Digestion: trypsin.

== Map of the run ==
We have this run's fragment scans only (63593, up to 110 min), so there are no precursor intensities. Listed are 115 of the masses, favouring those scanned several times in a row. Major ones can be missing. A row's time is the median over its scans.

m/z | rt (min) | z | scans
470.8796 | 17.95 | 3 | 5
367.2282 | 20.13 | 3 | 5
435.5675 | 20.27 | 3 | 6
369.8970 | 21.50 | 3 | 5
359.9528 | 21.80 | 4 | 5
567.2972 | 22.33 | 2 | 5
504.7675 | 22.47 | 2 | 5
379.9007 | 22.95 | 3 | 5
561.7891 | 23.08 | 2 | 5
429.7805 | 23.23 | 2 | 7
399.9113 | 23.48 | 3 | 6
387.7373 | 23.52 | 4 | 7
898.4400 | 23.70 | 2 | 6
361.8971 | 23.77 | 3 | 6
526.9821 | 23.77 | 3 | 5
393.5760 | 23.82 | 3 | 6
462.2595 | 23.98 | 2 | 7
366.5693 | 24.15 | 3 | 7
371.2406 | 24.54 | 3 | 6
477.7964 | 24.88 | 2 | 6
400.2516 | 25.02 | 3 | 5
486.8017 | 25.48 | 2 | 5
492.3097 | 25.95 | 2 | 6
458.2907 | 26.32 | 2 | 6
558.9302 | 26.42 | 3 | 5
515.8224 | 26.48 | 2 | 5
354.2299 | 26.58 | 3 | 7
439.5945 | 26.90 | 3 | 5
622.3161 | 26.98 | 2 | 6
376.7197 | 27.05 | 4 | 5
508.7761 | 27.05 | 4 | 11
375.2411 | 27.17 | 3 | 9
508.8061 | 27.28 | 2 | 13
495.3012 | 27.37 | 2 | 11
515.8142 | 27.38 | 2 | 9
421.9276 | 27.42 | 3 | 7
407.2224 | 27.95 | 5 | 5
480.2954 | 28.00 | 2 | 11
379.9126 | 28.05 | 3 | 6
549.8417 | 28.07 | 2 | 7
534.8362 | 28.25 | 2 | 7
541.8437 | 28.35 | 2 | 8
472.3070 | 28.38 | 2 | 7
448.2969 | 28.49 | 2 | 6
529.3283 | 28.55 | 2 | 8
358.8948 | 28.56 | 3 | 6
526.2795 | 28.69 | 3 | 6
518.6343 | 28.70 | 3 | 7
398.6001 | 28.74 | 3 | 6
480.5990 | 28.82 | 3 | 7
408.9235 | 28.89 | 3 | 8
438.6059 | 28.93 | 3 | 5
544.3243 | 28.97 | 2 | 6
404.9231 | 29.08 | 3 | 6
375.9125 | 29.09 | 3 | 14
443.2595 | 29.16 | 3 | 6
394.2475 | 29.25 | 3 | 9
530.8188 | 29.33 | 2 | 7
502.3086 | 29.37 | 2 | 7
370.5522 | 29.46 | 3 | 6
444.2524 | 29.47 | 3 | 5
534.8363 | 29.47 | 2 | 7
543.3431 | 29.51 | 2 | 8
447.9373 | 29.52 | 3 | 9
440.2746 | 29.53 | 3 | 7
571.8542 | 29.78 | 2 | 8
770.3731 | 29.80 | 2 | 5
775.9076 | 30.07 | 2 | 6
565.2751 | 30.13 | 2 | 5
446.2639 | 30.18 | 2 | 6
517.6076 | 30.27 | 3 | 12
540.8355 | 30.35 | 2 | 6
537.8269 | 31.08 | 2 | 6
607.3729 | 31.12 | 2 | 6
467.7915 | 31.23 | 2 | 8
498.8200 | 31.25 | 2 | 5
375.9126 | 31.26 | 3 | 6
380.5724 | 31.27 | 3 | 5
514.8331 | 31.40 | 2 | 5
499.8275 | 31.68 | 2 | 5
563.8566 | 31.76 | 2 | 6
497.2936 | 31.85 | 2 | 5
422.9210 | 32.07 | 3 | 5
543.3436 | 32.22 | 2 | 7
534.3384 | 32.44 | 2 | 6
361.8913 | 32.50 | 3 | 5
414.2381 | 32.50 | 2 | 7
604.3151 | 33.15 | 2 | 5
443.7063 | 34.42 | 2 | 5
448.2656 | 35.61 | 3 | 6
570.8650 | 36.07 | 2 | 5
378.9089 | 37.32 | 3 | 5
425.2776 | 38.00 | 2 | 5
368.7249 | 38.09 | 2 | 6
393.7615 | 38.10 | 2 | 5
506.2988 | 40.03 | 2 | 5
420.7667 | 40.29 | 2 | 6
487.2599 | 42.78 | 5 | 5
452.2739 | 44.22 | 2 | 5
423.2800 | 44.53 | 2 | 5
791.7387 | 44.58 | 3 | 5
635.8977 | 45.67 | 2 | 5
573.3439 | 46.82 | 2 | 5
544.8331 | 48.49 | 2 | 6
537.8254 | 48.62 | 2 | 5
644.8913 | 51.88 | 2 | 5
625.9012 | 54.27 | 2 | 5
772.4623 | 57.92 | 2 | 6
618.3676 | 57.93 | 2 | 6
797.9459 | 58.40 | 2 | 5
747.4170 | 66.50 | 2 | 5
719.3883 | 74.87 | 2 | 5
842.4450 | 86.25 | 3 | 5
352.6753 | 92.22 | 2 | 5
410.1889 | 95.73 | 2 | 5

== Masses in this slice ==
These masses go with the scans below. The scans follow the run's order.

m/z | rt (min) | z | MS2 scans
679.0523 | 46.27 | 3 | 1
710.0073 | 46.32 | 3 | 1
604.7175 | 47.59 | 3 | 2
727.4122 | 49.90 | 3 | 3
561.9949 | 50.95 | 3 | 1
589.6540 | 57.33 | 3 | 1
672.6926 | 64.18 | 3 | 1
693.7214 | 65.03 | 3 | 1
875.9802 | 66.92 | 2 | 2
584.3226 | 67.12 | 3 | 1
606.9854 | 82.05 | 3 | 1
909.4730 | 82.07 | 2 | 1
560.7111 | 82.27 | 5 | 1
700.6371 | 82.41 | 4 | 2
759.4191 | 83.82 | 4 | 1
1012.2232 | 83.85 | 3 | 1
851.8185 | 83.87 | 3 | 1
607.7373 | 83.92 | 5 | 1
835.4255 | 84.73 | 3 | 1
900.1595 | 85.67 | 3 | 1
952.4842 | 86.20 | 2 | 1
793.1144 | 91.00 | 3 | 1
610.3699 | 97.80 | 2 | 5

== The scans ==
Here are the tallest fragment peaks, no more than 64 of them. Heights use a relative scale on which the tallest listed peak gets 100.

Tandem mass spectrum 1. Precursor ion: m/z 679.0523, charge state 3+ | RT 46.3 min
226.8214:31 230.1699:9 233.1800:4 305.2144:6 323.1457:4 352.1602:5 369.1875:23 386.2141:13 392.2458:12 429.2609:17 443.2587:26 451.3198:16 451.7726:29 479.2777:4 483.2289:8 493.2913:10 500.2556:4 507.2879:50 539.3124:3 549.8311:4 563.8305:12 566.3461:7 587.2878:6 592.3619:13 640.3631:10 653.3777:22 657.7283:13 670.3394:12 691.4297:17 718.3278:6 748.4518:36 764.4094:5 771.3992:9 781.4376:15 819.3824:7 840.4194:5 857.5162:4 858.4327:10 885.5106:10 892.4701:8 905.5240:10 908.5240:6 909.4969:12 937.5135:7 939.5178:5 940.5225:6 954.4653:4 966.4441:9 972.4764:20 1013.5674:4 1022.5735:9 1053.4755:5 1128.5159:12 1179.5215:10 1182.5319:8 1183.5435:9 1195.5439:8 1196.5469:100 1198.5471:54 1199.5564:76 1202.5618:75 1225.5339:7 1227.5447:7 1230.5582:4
Fragment ions:
whole tag	305.2144
int(GHQ)	323.1457
b1+	392.2458
b6++	443.2587
y1+	451.3198
b2+	479.2777
b7++	507.2879
b8++	563.8305
y2+	566.3461
b3+	592.3619
y3+	653.3777
b4+	691.4297
b5+	748.4518
y4-NH3+	764.4094
y4+	781.4376
a6+	857.5162
b6+	885.5106
y5-NH3+	892.4701
y5+	909.4969
b7+	1013.5674
y6+	1022.5735
Assignment: (tmtpro)-SSLVGHQIQQSDK(tmtpro)
Posterior probability: 99%
Further peaks fit a co-eluting peptide: (tmtpro)-SFTMSNPNR, 2+, precursor 679.35. Ions: y3+ 386.2141, y4+ 500.2556, b2+ 539.3124, y5+ 587.2878, b3+ 640.3631, y6+ 718.3278, b4+ 771.3992, y7+ 819.3824, b5+ 858.4327, y8+ 966.4441, b6+ 972.4764

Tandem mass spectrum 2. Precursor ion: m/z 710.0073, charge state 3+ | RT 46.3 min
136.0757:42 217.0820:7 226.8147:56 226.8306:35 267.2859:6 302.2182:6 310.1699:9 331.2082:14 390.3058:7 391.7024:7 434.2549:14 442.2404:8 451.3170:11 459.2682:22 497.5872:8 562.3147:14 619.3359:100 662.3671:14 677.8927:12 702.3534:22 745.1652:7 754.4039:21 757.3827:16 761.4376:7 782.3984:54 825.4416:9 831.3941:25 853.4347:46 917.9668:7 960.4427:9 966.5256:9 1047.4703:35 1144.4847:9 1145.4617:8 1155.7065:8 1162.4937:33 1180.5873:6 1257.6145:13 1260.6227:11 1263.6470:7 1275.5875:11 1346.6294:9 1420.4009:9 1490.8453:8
Fragment ions:
imm(Y)	136.0757
int(SE)	217.0820
y3+	331.2082
b1+	434.2549
y4-NH3+	442.2404
y4+	459.2682
b2+	562.3147
b3+	619.3359
y6+	702.3534
a4+	754.4039
b4+	782.3984
a5+	825.4416
y7+	831.3941
b5+	853.4347
y8+	960.4427
b6+	966.5256
y9+	1047.4703
y10-H2O+	1144.4847
y10-NH3+	1145.4617
y10+	1162.4937
y11+	1275.5875
y12+	1346.6294
Assignment: (tmtpro)-EQGYALDSEENEQGVR
Posterior probability: 99%

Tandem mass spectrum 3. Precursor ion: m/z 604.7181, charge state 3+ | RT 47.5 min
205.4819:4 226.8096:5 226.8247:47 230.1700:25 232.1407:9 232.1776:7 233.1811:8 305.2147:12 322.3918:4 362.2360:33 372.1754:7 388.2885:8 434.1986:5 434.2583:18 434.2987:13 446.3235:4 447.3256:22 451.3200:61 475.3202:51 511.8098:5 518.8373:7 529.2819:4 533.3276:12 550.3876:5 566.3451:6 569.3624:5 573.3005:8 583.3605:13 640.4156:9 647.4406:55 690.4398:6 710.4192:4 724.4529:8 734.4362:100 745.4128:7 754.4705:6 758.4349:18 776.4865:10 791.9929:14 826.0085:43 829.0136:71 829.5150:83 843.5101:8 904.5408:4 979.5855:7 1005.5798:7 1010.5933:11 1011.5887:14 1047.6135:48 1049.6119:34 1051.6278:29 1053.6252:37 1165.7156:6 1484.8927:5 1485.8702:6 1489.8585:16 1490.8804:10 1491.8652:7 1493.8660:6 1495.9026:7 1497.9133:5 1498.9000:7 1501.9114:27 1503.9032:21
Fragment ions:
whole tag	305.2147
b1+	434.2583
y1-NH3+	434.2987
y1+	451.3200
b4++	518.8373
b2+	533.3276
y2+	550.3876
b5++	583.3605
y6++	640.4156
y3+	647.4406
y4+	776.4865
b5+	1165.7156
Assignment: (tmtpro)-EVAK(tmtpro)EPVK(tmtpro)
Posterior probability: 99%

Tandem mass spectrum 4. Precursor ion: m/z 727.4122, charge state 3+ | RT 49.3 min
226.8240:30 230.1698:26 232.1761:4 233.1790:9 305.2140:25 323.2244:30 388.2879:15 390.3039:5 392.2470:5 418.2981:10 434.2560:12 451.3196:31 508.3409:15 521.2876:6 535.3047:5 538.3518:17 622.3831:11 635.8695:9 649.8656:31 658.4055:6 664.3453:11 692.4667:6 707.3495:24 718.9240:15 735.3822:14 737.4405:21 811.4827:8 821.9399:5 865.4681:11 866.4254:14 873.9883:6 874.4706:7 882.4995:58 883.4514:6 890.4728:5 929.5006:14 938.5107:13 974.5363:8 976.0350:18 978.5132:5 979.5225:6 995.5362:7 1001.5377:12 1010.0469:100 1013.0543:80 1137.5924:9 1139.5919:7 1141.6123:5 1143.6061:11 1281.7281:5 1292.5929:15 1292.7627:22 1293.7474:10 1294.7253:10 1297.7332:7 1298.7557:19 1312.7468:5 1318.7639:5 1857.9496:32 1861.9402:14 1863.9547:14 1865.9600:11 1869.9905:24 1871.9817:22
Fragment ions:
whole tag	305.2140
b1+	434.2560
y1+	451.3196
y2+	508.3409
b2+	535.3047
y3+	622.3831
b6++	649.8656
b3+	664.3453
b4+	735.3822
b5+	866.4254
y10++	873.9883
y5+	882.4995
Assignment: (tmtpro)-ETEAMK(tmtpro)PYNGK(tmtpro)
Posterior probability: 99%

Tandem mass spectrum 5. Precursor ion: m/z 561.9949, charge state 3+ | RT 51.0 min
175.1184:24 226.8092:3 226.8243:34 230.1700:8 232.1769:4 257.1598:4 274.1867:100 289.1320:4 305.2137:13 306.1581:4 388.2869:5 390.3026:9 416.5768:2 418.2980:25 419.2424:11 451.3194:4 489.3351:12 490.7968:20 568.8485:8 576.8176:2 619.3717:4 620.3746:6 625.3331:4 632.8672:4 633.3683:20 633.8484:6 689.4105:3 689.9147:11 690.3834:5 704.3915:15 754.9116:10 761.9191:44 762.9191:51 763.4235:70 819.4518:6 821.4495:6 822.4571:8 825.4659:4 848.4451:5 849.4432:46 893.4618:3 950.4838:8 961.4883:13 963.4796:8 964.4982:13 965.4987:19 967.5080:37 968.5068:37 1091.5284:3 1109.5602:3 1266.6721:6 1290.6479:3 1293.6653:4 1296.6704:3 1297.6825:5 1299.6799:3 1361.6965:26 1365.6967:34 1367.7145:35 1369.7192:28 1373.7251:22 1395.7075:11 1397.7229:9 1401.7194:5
Fragment ions:
y1+	175.1184
y2-NH3+	289.1320
whole tag	305.2137
y2+	306.1581
a1+	390.3026
b1+	418.2980
y3+	419.2424
y5++	490.7968
b5++	568.8485
y7++	576.8176
y8-NH3++	625.3331
b6++	633.3683
y8++	633.8484
b7++	689.9147
b4+	704.3915
y8+	1266.6721
Assignment: (tmtpro)-INGDK(tmtpro)EIMR
Posterior probability: 99%

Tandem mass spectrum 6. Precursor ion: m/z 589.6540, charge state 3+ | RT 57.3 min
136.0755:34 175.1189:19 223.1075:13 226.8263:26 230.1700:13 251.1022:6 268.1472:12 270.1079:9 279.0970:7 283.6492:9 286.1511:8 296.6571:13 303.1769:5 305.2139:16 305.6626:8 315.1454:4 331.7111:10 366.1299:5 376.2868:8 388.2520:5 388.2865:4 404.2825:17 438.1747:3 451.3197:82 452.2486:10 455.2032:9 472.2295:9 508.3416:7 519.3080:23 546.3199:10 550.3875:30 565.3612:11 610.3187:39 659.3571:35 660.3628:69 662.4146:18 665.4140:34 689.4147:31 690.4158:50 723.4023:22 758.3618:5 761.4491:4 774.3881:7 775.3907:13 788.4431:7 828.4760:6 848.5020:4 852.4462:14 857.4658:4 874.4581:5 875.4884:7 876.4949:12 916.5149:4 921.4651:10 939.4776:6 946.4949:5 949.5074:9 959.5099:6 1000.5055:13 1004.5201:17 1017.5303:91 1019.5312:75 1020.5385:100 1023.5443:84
Fragment ions:
imm(Y)	136.0755
whole tag	305.2139
int(SYD)	366.1299
y1+	451.3197
b1+	452.2486
b3-CH4SO+	546.3199
y2+	550.3875
b3+	610.3187
y3+	665.4140
b4+	723.4023
b5-CH4SO+	788.4431
y4+	828.4760
b5+	852.4462
b6-H2O+	921.4651
b6+	939.4776
Assignment: (tmtpro)-M(ox)TGLESYDVK(tmtpro)
Posterior probability: 99%

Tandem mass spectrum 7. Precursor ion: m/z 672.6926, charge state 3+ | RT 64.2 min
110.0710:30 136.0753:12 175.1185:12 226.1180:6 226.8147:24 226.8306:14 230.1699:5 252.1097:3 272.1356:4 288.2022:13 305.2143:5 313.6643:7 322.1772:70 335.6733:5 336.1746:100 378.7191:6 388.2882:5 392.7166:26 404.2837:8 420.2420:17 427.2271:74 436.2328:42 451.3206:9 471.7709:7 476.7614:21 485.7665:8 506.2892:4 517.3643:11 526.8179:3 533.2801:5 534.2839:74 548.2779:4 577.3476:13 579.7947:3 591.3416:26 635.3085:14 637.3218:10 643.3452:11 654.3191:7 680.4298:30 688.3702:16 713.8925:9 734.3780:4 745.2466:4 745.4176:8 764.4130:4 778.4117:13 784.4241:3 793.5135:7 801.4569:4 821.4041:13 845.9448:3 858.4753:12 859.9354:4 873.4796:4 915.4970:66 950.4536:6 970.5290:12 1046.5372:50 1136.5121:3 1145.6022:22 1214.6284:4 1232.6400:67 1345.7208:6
Fragment ions:
imm(H)	110.0710
y1+	175.1185
int(NH)	252.1097
y2-NH3+	272.1356
whole tag	305.2143
b3++	336.1746
b4++	392.7166
b1+	420.2420
b5-H2O++	427.2271
b5++	436.2328
b6-H2O++	476.7614
b6++	485.7665
a2+	506.2892
b2+	534.2839
b8++	579.7947
a3+	643.3452
b3-NH3+	654.3191
y6+	688.3702
b4+	784.4241
y7+	801.4569
y8+	858.4753
y9+	915.4970
b6+	970.5290
y10+	1046.5372
y11+	1145.6022
y12-H2O+	1214.6284
y12+	1232.6400
y13+	1345.7208
Assignment: (tmtpro)-DNHISVMGGITNAINR
Posterior probability: 99%

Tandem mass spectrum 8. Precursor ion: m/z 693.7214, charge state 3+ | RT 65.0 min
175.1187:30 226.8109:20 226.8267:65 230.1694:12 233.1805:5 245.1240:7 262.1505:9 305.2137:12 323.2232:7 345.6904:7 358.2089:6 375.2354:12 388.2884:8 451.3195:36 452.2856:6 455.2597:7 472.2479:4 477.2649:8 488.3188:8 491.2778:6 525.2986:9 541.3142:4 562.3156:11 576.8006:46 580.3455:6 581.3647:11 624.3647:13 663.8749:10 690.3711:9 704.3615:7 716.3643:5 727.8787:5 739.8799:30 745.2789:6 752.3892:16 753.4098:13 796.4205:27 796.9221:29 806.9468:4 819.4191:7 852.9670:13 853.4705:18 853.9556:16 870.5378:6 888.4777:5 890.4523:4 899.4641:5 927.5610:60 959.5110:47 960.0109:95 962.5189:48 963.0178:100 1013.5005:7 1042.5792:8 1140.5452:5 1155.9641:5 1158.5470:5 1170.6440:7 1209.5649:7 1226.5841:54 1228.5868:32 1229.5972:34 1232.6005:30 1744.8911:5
Fragment ions:
y1+	175.1187
y2-NH3+	245.1240
y2+	262.1505
whole tag	305.2137
y3-NH3+	358.2089
y3+	375.2354
b5++	455.2597
y4+	488.3188
b2+	525.2986
b7++	576.8006
b3+	624.3647
y12++	663.8749
b10++	704.3615
b11++	739.8799
b4+	753.4098
b12++	796.4205
b12++ isotope	796.9221
b13++	852.9670
b13++ isotope	853.4705
y8+	870.5378
y9+	927.5610
y10+	1042.5792
y11+	1170.6440
Assignment: (tmtpro)-YGVERQDGPTALILSR
Posterior probability: 99%

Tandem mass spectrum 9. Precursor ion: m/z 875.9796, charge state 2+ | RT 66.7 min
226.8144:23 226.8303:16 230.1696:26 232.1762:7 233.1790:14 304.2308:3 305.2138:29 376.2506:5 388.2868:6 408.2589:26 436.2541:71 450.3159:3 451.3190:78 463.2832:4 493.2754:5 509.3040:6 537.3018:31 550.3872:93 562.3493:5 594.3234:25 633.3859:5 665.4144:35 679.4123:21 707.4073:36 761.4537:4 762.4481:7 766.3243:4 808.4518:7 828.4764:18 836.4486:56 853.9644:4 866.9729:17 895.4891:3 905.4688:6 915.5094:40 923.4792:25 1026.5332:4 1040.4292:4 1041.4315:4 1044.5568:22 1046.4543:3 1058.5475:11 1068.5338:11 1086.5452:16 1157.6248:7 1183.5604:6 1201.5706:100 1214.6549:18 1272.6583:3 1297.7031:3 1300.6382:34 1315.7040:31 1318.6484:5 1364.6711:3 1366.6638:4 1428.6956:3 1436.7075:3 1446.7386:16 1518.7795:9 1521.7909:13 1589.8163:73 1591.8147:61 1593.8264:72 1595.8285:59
Compared with scan 6, the neutral mass is about 16.00 Da lighter. Shared peaks include scan 6's y1+, y2+, y3+ and y4+. Shifted by that mass: scan 6's b1+ to 436.2541, b3+ to 594.3234, b4+ to 707.4073, b5+ to 836.4486, b6+ to 923.4792.
Fragment ions:
whole tag	305.2138
a1+	408.2589
b1+	436.2541
y1+	451.3190
a2+	509.3040
b2+	537.3018
y2+	550.3872
b3+	594.3234
y3+	665.4144
a4+	679.4123
b4+	707.4073
a5+	808.4518
y4+	828.4764
b5+	836.4486
precursor-H2O++	866.9729
a6+	895.4891
b6-H2O+	905.4688
y5+	915.5094
b6+	923.4792
y6-H2O+	1026.5332
y6+	1044.5568
a7+	1058.5475
b7-H2O+	1068.5338
b7+	1086.5452
y7+	1157.6248
b8-H2O+	1183.5604
b8+	1201.5706
y8+	1214.6549
y9-H2O+	1297.7031
b9+	1300.6382
y9+	1315.7040
Assignment: (tmtpro)-MTGLESYDVK(tmtpro)
Posterior probability: 99%

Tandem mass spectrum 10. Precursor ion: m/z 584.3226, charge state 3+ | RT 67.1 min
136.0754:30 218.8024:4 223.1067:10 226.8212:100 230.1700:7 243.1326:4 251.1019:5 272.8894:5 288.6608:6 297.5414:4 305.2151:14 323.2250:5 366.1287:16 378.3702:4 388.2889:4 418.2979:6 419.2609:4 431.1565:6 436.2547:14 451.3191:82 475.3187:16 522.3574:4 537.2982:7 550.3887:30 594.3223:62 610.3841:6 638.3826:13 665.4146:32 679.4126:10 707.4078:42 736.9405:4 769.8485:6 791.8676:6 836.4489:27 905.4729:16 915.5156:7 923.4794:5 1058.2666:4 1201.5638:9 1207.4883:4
The same neutral mass as scan 9, at another charge and at about the same time. The peaks in common include scan 9's b4+, b5+, b6+, b8+, y1+, y2+, y3+ and y5+.
Fragment ions:
imm(Y)	136.0754
int(SY-CO)	223.1067
int(LE)	243.1326
int(SY)	251.1019
whole tag	305.2151
int(SYD)	366.1287
b1+	436.2547
y1+	451.3191
b2+	537.2982
y2+	550.3887
b3+	594.3223
y3+	665.4146
a4+	679.4126
b4+	707.4078
b5+	836.4489
b6-H2O+	905.4729
y5+	915.5156
b6+	923.4794
b8+	1201.5638
Assignment: (tmtpro)-MTGLESYDVK(tmtpro)
Posterior probability: 99%

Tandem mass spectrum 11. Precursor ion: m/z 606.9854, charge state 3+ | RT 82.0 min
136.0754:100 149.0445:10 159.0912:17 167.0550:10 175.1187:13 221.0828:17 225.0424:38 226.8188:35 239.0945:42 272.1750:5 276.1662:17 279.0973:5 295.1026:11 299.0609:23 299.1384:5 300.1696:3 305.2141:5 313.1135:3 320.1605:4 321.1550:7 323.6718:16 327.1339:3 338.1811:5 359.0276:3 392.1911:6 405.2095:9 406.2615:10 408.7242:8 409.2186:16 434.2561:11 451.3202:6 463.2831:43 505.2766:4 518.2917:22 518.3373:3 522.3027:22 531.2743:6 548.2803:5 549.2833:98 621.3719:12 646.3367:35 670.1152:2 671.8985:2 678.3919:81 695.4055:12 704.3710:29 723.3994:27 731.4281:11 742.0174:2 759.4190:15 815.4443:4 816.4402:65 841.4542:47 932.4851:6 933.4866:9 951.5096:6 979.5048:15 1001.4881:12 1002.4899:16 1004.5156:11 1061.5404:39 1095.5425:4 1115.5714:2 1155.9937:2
Fragment ions:
imm(Y)	136.0754
imm(W)	159.0912
y1+	175.1187
y2+	276.1662
whole tag	305.2141
y3+	405.2095
b1+	406.2615
b2+	463.2831
y4+	518.2917
y8++	548.2803
a4+	695.4055
y5+	704.3710
b4+	723.3994
y7+	932.4851
y7+ isotope	933.4866
b6+	1001.4881
b6+ isotope	1002.4899
y8+	1095.5425
Assignment: (tmtpro)-TGPYYDLWLETR isolated at M+1
Posterior probability: 99%

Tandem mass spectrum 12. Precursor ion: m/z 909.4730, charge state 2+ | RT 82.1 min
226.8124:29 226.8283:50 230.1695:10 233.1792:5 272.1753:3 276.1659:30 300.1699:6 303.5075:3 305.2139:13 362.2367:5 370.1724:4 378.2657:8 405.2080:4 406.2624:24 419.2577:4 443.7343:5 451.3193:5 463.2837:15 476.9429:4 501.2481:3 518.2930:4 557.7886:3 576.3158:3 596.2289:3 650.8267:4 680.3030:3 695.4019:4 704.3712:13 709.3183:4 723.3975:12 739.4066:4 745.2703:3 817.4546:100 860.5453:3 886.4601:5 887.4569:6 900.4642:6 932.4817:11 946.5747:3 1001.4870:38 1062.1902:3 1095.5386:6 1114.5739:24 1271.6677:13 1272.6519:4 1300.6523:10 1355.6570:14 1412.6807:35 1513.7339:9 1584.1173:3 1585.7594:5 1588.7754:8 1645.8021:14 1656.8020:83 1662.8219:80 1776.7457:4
Fragment ions:
int(LW-CO)	272.1753
y2+	276.1659
int(LW)	300.1699
whole tag	305.2139
a1+	378.2657
y3+	405.2080
b1+	406.2624
b2+	463.2837
y4+	518.2930
a4+	695.4019
y5+	704.3712
b4+	723.3975
y6+	817.4546
b5+	886.4601
precursor-H2O++	900.4642
y7+	932.4817
b6+	1001.4870
y8+	1095.5386
b7+	1114.5739
a8+	1272.6519
b8+	1300.6523
y10+	1355.6570
y11+	1412.6807
Assignment: (tmtpro)-TGPYYDLWLETR
Posterior probability: 99%

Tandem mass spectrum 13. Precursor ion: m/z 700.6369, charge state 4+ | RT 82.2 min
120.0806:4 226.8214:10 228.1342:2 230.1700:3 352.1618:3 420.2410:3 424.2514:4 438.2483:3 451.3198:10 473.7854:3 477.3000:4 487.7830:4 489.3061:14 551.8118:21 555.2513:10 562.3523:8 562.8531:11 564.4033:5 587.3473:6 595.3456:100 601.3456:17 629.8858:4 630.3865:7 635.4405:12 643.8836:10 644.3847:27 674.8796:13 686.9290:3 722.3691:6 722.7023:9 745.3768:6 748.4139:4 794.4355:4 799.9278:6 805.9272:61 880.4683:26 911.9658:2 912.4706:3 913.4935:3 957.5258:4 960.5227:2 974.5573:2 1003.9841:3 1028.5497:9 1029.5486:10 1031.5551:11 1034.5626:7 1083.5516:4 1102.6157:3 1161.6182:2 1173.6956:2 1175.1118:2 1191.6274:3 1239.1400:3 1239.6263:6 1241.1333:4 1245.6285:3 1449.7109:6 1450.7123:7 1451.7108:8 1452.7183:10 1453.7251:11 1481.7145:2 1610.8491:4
Fragment ions:
imm(F)	120.0806
int(VQ)	228.1342
b1+	420.2410
b5++	438.2483
y1+	451.3198
b6++	487.7830
y6++	489.3061
b7++	551.8118
int(PDRAD)	555.2513
y2+	564.4033
y8++	595.3456
b8++	601.3456
y3+	635.4405
b9++	674.8796
b16+++	722.3691
b16+++ isotope	722.7023
b4-NH3+	745.3768
b10++	748.4139
y11++	799.9278
b11++	805.9272
b13++	911.9658
b13++ isotope	912.4706
y13++	913.4935
b6-NH3+	957.5258
b6+	974.5573
b7+	1102.6157
b18++	1175.1118
b11+	1610.8491
Assignment: (tmtpro)-DREGIVQVFFDPDRADALK(tmtpro)
Posterior probability: 99%

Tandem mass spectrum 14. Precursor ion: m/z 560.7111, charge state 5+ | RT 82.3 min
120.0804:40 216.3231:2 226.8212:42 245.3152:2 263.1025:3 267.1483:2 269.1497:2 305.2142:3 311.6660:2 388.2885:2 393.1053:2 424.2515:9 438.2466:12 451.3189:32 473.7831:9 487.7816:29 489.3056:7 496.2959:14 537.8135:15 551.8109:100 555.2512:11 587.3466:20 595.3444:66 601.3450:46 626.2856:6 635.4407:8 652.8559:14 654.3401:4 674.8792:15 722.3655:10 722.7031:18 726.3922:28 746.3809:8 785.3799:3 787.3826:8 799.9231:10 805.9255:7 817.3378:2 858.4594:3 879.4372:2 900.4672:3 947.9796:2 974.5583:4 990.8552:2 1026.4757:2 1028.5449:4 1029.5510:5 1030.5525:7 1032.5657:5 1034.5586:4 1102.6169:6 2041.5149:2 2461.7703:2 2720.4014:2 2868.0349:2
Same neutral mass as scan 13, at another charge and at about the same time. Recurring here: scan 13's b9++, b11++, b16+++, y1+, y3+, y6++, y8++ and y11++.
Fragment ions:
imm(F)	120.0804
int(FD)	263.1025
whole tag	305.2142
b5++	438.2466
y1+	451.3189
b6++	487.7816
y6++	489.3056
y7-H2O++	537.8135
b7++	551.8109
int(PDRAD)	555.2512
y8++	595.3444
b8++	601.3450
int(PDRADA)	626.2856
y3+	635.4407
y9++	652.8559
b9++	674.8792
b16+++	722.3655
b16+++ isotope	722.7031
y10++	726.3922
y11++	799.9231
b11++	805.9255
b5-NH3+	858.4594
b6+	974.5583
b7+	1102.6169
Assignment: (tmtpro)-DREGIVQVFFDPDRADALK(tmtpro)
Posterior probability: 99%

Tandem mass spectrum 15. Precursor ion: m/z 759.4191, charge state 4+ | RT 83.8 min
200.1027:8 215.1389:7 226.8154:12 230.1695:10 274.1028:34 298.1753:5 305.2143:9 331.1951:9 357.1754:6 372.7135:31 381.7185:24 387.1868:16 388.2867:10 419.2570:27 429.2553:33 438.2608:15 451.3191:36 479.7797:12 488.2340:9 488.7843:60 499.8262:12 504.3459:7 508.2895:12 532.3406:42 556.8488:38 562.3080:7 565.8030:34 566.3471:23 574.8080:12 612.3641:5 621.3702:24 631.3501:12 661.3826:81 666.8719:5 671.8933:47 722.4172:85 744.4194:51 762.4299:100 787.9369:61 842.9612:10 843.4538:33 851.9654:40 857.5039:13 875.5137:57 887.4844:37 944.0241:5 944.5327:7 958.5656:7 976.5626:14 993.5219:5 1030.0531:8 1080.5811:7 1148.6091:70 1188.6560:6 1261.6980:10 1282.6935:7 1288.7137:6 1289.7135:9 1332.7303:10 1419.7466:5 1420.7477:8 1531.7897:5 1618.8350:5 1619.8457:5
Fragment ions:
int(AQ)	200.1027
int(TL)	215.1389
int(TGD)	274.1028
whole tag	305.2143
int(GDLA)	357.1754
int(LTGD)	387.1868
b1+	419.2570
y1+	451.3191
y3++	499.8262
a2+	504.3459
b2+	532.3406
y4++	556.8488
y2+	566.3471
y5-H2O++	612.3641
y5++	621.3702
b3+	661.3826
y6++	671.8933
y7++	722.4172
b4-H2O+	744.4194
b4+	762.4299
y8++	787.9369
y9-H2O++	842.9612
y9-NH3++	843.4538
y9++	851.9654
b5-H2O+	857.5039
b5+	875.5137
y10++	887.4844
y11++	944.0241
y11++ isotope	944.5327
b6+	976.5626
y13++	1030.0531
y14++	1080.5811
b8+	1148.6091
b9+	1261.6980
b10+	1332.7303
Assignment: (tmtpro)-NIETLTGDLAQMTTENK(tmtpro)DK(tmtpro)
Posterior probability: 99%

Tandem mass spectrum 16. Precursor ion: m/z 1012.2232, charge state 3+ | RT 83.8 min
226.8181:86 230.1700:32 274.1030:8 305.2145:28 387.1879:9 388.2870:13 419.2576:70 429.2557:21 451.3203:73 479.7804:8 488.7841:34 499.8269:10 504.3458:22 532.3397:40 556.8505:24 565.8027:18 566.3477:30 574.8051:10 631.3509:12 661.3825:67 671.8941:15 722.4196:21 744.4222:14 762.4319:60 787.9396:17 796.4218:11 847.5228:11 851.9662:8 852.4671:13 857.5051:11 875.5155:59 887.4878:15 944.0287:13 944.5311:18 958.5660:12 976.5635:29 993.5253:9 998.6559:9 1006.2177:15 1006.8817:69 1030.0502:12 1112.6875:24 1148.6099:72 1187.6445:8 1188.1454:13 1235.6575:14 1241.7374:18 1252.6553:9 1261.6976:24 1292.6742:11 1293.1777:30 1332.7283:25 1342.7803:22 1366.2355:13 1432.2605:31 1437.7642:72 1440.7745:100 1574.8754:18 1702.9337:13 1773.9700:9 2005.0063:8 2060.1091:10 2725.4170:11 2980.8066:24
The same neutral mass as scan 15, in a different charge state and at about the same time. The peaks in common include scan 15's y4++, y6++, y7++, y8++, y9++, y10++, y11++ and y13++.
Fragment ions:
int(TGD)	274.1030
whole tag	305.2145
int(LTGD)	387.1879
b1+	419.2576
y1+	451.3203
y3++	499.8269
a2+	504.3458
b2+	532.3397
y4++	556.8505
y2+	566.3477
b3+	661.3825
y6++	671.8941
y7++	722.4196
b4-H2O+	744.4222
b4+	762.4319
y8++	787.9396
a5+	847.5228
y9++	851.9662
y9++ isotope	852.4671
b5-H2O+	857.5051
b5+	875.5155
y10++	887.4878
y11++	944.0287
y11++ isotope	944.5311
b6+	976.5635
y3+	998.6559
precursor-H2O+++	1006.2177
y13++	1030.0502
y4+	1112.6875
b8+	1148.6099
y16++	1187.6445
y16++ isotope	1188.1454
y5+	1241.7374
b9+	1261.6976
b18++	1292.6742
b18++ isotope	1293.1777
b10+	1332.7283
y6+	1342.7803
y8+	1574.8754
y9+	1702.9337
y10+	1773.9700
Assignment: (tmtpro)-NIETLTGDLAQMTTENK(tmtpro)DK(tmtpro)
Posterior probability: 99%

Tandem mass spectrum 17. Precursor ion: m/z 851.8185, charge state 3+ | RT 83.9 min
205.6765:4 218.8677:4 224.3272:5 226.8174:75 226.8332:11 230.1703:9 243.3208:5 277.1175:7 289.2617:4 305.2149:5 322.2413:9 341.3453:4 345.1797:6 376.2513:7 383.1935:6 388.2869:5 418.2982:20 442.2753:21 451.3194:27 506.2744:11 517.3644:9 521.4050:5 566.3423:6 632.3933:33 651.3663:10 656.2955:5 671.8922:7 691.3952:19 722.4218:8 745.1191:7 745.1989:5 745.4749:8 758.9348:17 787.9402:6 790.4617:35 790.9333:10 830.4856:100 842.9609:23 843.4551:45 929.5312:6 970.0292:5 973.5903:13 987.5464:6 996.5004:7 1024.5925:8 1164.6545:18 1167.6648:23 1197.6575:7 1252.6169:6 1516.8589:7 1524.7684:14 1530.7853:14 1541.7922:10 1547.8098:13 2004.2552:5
Fragment ions:
whole tag	305.2149
b1+	418.2982
y4-CH4SO+	442.2753
y4+	506.2744
b2+	517.3644
b3+	632.3933
b4+	745.4749
y11-CH4SO++	758.9348
y11++	790.9333
precursor-CH4SO+++	830.4856
b6+	973.5903
b13++	1024.5925
y11-CH4SO+	1516.8589
Assignment: (tmtpro)-LVDIVEPTEK(tmtpro)TVDALM(ox)R
Posterior probability: 90%

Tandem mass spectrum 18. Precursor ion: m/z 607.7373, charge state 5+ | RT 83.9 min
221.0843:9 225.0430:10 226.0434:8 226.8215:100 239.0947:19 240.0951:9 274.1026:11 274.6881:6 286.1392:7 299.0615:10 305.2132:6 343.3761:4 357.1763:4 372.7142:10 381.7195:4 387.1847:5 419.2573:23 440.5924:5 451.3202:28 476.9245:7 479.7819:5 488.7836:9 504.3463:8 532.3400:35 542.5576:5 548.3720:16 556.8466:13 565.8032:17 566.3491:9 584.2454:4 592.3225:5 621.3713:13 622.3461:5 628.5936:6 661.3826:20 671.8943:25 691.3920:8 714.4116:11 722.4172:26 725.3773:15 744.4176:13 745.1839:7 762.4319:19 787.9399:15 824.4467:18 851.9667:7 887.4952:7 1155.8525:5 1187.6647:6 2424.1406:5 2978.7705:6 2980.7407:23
The same neutral mass as scan 16, in a different charge state and at about the same time. Recurring here: that scan's y1+, y2+, y4++, y6++, y7++, y8++, y9++ and y10++.
Fragment ions:
int(TGD)	274.1026
int(GDL)	286.1392
whole tag	305.2132
int(GDLA)	357.1763
int(LTGD)	387.1847
b1+	419.2573
y1+	451.3202
a2+	504.3463
b2+	532.3400
y4++	556.8466
y2+	566.3491
y5++	621.3713
b3+	661.3826
y6++	671.8943
y7++	722.4172
b4-H2O+	744.4176
b4+	762.4319
y8++	787.9399
y9++	851.9667
y10++	887.4952
Assignment: (tmtpro)-NIETLTGDLAQMTTENK(tmtpro)DK(tmtpro)
Posterior probability: 99%

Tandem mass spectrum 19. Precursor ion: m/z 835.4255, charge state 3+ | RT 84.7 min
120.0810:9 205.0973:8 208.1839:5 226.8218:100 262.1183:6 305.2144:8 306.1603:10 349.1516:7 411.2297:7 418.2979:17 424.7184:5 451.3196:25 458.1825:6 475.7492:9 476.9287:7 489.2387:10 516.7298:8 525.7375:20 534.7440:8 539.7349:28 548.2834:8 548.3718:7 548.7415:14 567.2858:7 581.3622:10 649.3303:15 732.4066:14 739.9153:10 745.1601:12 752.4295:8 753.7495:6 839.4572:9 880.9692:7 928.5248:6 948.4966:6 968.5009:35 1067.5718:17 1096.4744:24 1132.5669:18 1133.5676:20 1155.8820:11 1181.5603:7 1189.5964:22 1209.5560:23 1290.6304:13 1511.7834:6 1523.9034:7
Fragment ions:
imm(F)	120.0810
whole tag	305.2144
y2+	306.1603
b1+	418.2979
y4+	548.2834
b2+	581.3622
y6+	732.4066
b4+	752.4295
b5+	839.4572
b6+	968.5009
b7+	1067.5718
y10+	1132.5669
y10+ isotope	1133.5676
y11+	1189.5964
y12+	1290.6304
Assignment: (tmtpro)-LYNGSEVFTGPSSEALLEMR
Posterior probability: 99%

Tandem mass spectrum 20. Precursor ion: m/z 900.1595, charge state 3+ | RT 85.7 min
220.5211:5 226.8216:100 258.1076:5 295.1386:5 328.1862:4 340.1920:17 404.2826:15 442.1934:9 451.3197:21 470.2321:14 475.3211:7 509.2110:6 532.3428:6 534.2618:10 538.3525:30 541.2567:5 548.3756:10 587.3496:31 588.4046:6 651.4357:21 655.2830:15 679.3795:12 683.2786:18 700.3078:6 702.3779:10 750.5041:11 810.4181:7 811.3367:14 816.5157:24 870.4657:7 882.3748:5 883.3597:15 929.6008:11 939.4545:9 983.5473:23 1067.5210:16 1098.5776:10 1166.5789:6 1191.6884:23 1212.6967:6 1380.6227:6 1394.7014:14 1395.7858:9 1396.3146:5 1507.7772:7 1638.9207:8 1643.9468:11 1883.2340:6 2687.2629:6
Fragment ions:
int(VLD)	328.1862
int(PSQE)	442.1934
y1+	451.3197
b2+	532.3428
y2+	538.3525
y8-H2O++	587.3496
y3+	651.4357
b3+	679.3795
y4+	750.5041
b4+	810.4181
b5+	939.4545
b6+	1067.5210
b7+	1166.5789
y8+	1191.6884
b9+	1394.7014
b10+	1507.7772
Assignment: (tmtpro)-INM(ox)MEQVLDIPSQEVISK(tmtpro)
Posterior probability: 99%

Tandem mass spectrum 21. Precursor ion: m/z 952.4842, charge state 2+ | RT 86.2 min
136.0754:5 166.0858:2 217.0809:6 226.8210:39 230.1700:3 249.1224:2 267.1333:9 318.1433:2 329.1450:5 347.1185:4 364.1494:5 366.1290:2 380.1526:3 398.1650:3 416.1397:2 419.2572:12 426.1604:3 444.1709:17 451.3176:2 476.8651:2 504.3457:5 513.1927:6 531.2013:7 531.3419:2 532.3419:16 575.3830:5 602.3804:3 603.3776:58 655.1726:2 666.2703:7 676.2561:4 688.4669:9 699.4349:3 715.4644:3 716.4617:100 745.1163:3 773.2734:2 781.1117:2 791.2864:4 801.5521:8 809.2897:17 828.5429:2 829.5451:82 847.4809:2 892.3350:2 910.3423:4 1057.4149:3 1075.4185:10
Fragment ions:
imm(Y)	136.0754
y1+	166.0858
int(DT)	217.0809
y2-H2O+	249.1224
y2+	267.1333
int(PSGS)	329.1450
int(SGSD)	347.1185
y3-H2O+	364.1494
int(DSY)	366.1290
b1+	419.2572
int(PSGSD)	444.1709
a2+	504.3457
int(PSGSDS)	531.2013
b2+	532.3419
a3+	575.3830
b3+	603.3776
a4+	688.4669
b4-NH3+	699.4349
b4+	716.4617
a5+	801.5521
b5+	829.5451
y10-H2O+	1057.4149
y10+	1075.4185
Assignment: (tmtpro)-NLALLPSGSDSYDTF
Posterior probability: 99%

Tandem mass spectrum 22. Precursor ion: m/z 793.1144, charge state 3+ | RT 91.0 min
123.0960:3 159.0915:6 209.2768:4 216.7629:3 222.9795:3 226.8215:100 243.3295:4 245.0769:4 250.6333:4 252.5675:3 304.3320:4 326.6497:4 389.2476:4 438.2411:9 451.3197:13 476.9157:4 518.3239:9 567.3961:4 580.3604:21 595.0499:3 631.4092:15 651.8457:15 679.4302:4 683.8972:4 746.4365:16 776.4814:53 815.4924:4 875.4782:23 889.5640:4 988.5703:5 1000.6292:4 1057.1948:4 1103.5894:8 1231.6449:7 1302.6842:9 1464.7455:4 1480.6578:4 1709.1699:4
Fragment ions:
imm(W)	159.0915
int(DE)	245.0769
y1+	451.3197
b2+	518.3239
y2+	580.3604
b3+	631.4092
y3+	679.4302
b4+	746.4365
y4+	776.4814
b5+	875.4782
y5+	889.5640
b6+	988.5703
b7+	1103.5894
b8+	1231.6449
b9+	1302.6842
Assignment: (tmtpro)-NVLDELDQAWLPVEK(tmtpro)
Posterior probability: 99%

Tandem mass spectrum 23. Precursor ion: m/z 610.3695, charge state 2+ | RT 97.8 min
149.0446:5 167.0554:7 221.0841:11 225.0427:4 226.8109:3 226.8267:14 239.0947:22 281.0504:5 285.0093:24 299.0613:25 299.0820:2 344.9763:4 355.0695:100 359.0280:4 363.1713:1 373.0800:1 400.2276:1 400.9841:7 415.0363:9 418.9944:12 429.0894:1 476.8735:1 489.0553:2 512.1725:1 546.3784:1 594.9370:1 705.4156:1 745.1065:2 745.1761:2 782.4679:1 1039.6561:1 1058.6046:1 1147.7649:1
Fragment ions: -
Assignment: unknown

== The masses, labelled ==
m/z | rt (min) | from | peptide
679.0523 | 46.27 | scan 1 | (tmtpro)-SSLVGHQIQQSDK(tmtpro)
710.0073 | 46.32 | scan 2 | (tmtpro)-EQGYALDSEENEQGVR
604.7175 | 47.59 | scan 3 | (tmtpro)-EVAK(tmtpro)EPVK(tmtpro)
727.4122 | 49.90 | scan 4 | (tmtpro)-ETEAMK(tmtpro)PYNGK(tmtpro)
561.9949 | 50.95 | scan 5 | (tmtpro)-INGDK(tmtpro)EIMR
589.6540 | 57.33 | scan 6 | (tmtpro)-M(ox)TGLESYDVK(tmtpro)
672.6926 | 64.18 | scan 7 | (tmtpro)-DNHISVMGGITNAINR
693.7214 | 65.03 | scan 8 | (tmtpro)-YGVERQDGPTALILSR
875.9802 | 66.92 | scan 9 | (tmtpro)-MTGLESYDVK(tmtpro)
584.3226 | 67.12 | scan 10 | (tmtpro)-MTGLESYDVK(tmtpro)
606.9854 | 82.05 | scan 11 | (tmtpro)-TGPYYDLWLETR isolated at M+1
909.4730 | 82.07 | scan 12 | (tmtpro)-TGPYYDLWLETR
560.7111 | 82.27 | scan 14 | (tmtpro)-DREGIVQVFFDPDRADALK(tmtpro)
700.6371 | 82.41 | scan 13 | (tmtpro)-DREGIVQVFFDPDRADALK(tmtpro)
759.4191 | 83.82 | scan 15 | (tmtpro)-NIETLTGDLAQMTTENK(tmtpro)DK(tmtpro)
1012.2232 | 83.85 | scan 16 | (tmtpro)-NIETLTGDLAQMTTENK(tmtpro)DK(tmtpro)
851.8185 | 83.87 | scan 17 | (tmtpro)-LVDIVEPTEK(tmtpro)TVDALM(ox)R
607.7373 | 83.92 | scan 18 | (tmtpro)-NIETLTGDLAQMTTENK(tmtpro)DK(tmtpro)
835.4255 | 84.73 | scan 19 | (tmtpro)-LYNGSEVFTGPSSEALLEMR
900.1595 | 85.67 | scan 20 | (tmtpro)-INM(ox)MEQVLDIPSQEVISK(tmtpro)
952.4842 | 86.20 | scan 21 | (tmtpro)-NLALLPSGSDSYDTF
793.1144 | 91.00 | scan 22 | (tmtpro)-NVLDELDQAWLPVEK(tmtpro)
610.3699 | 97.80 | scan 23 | unknown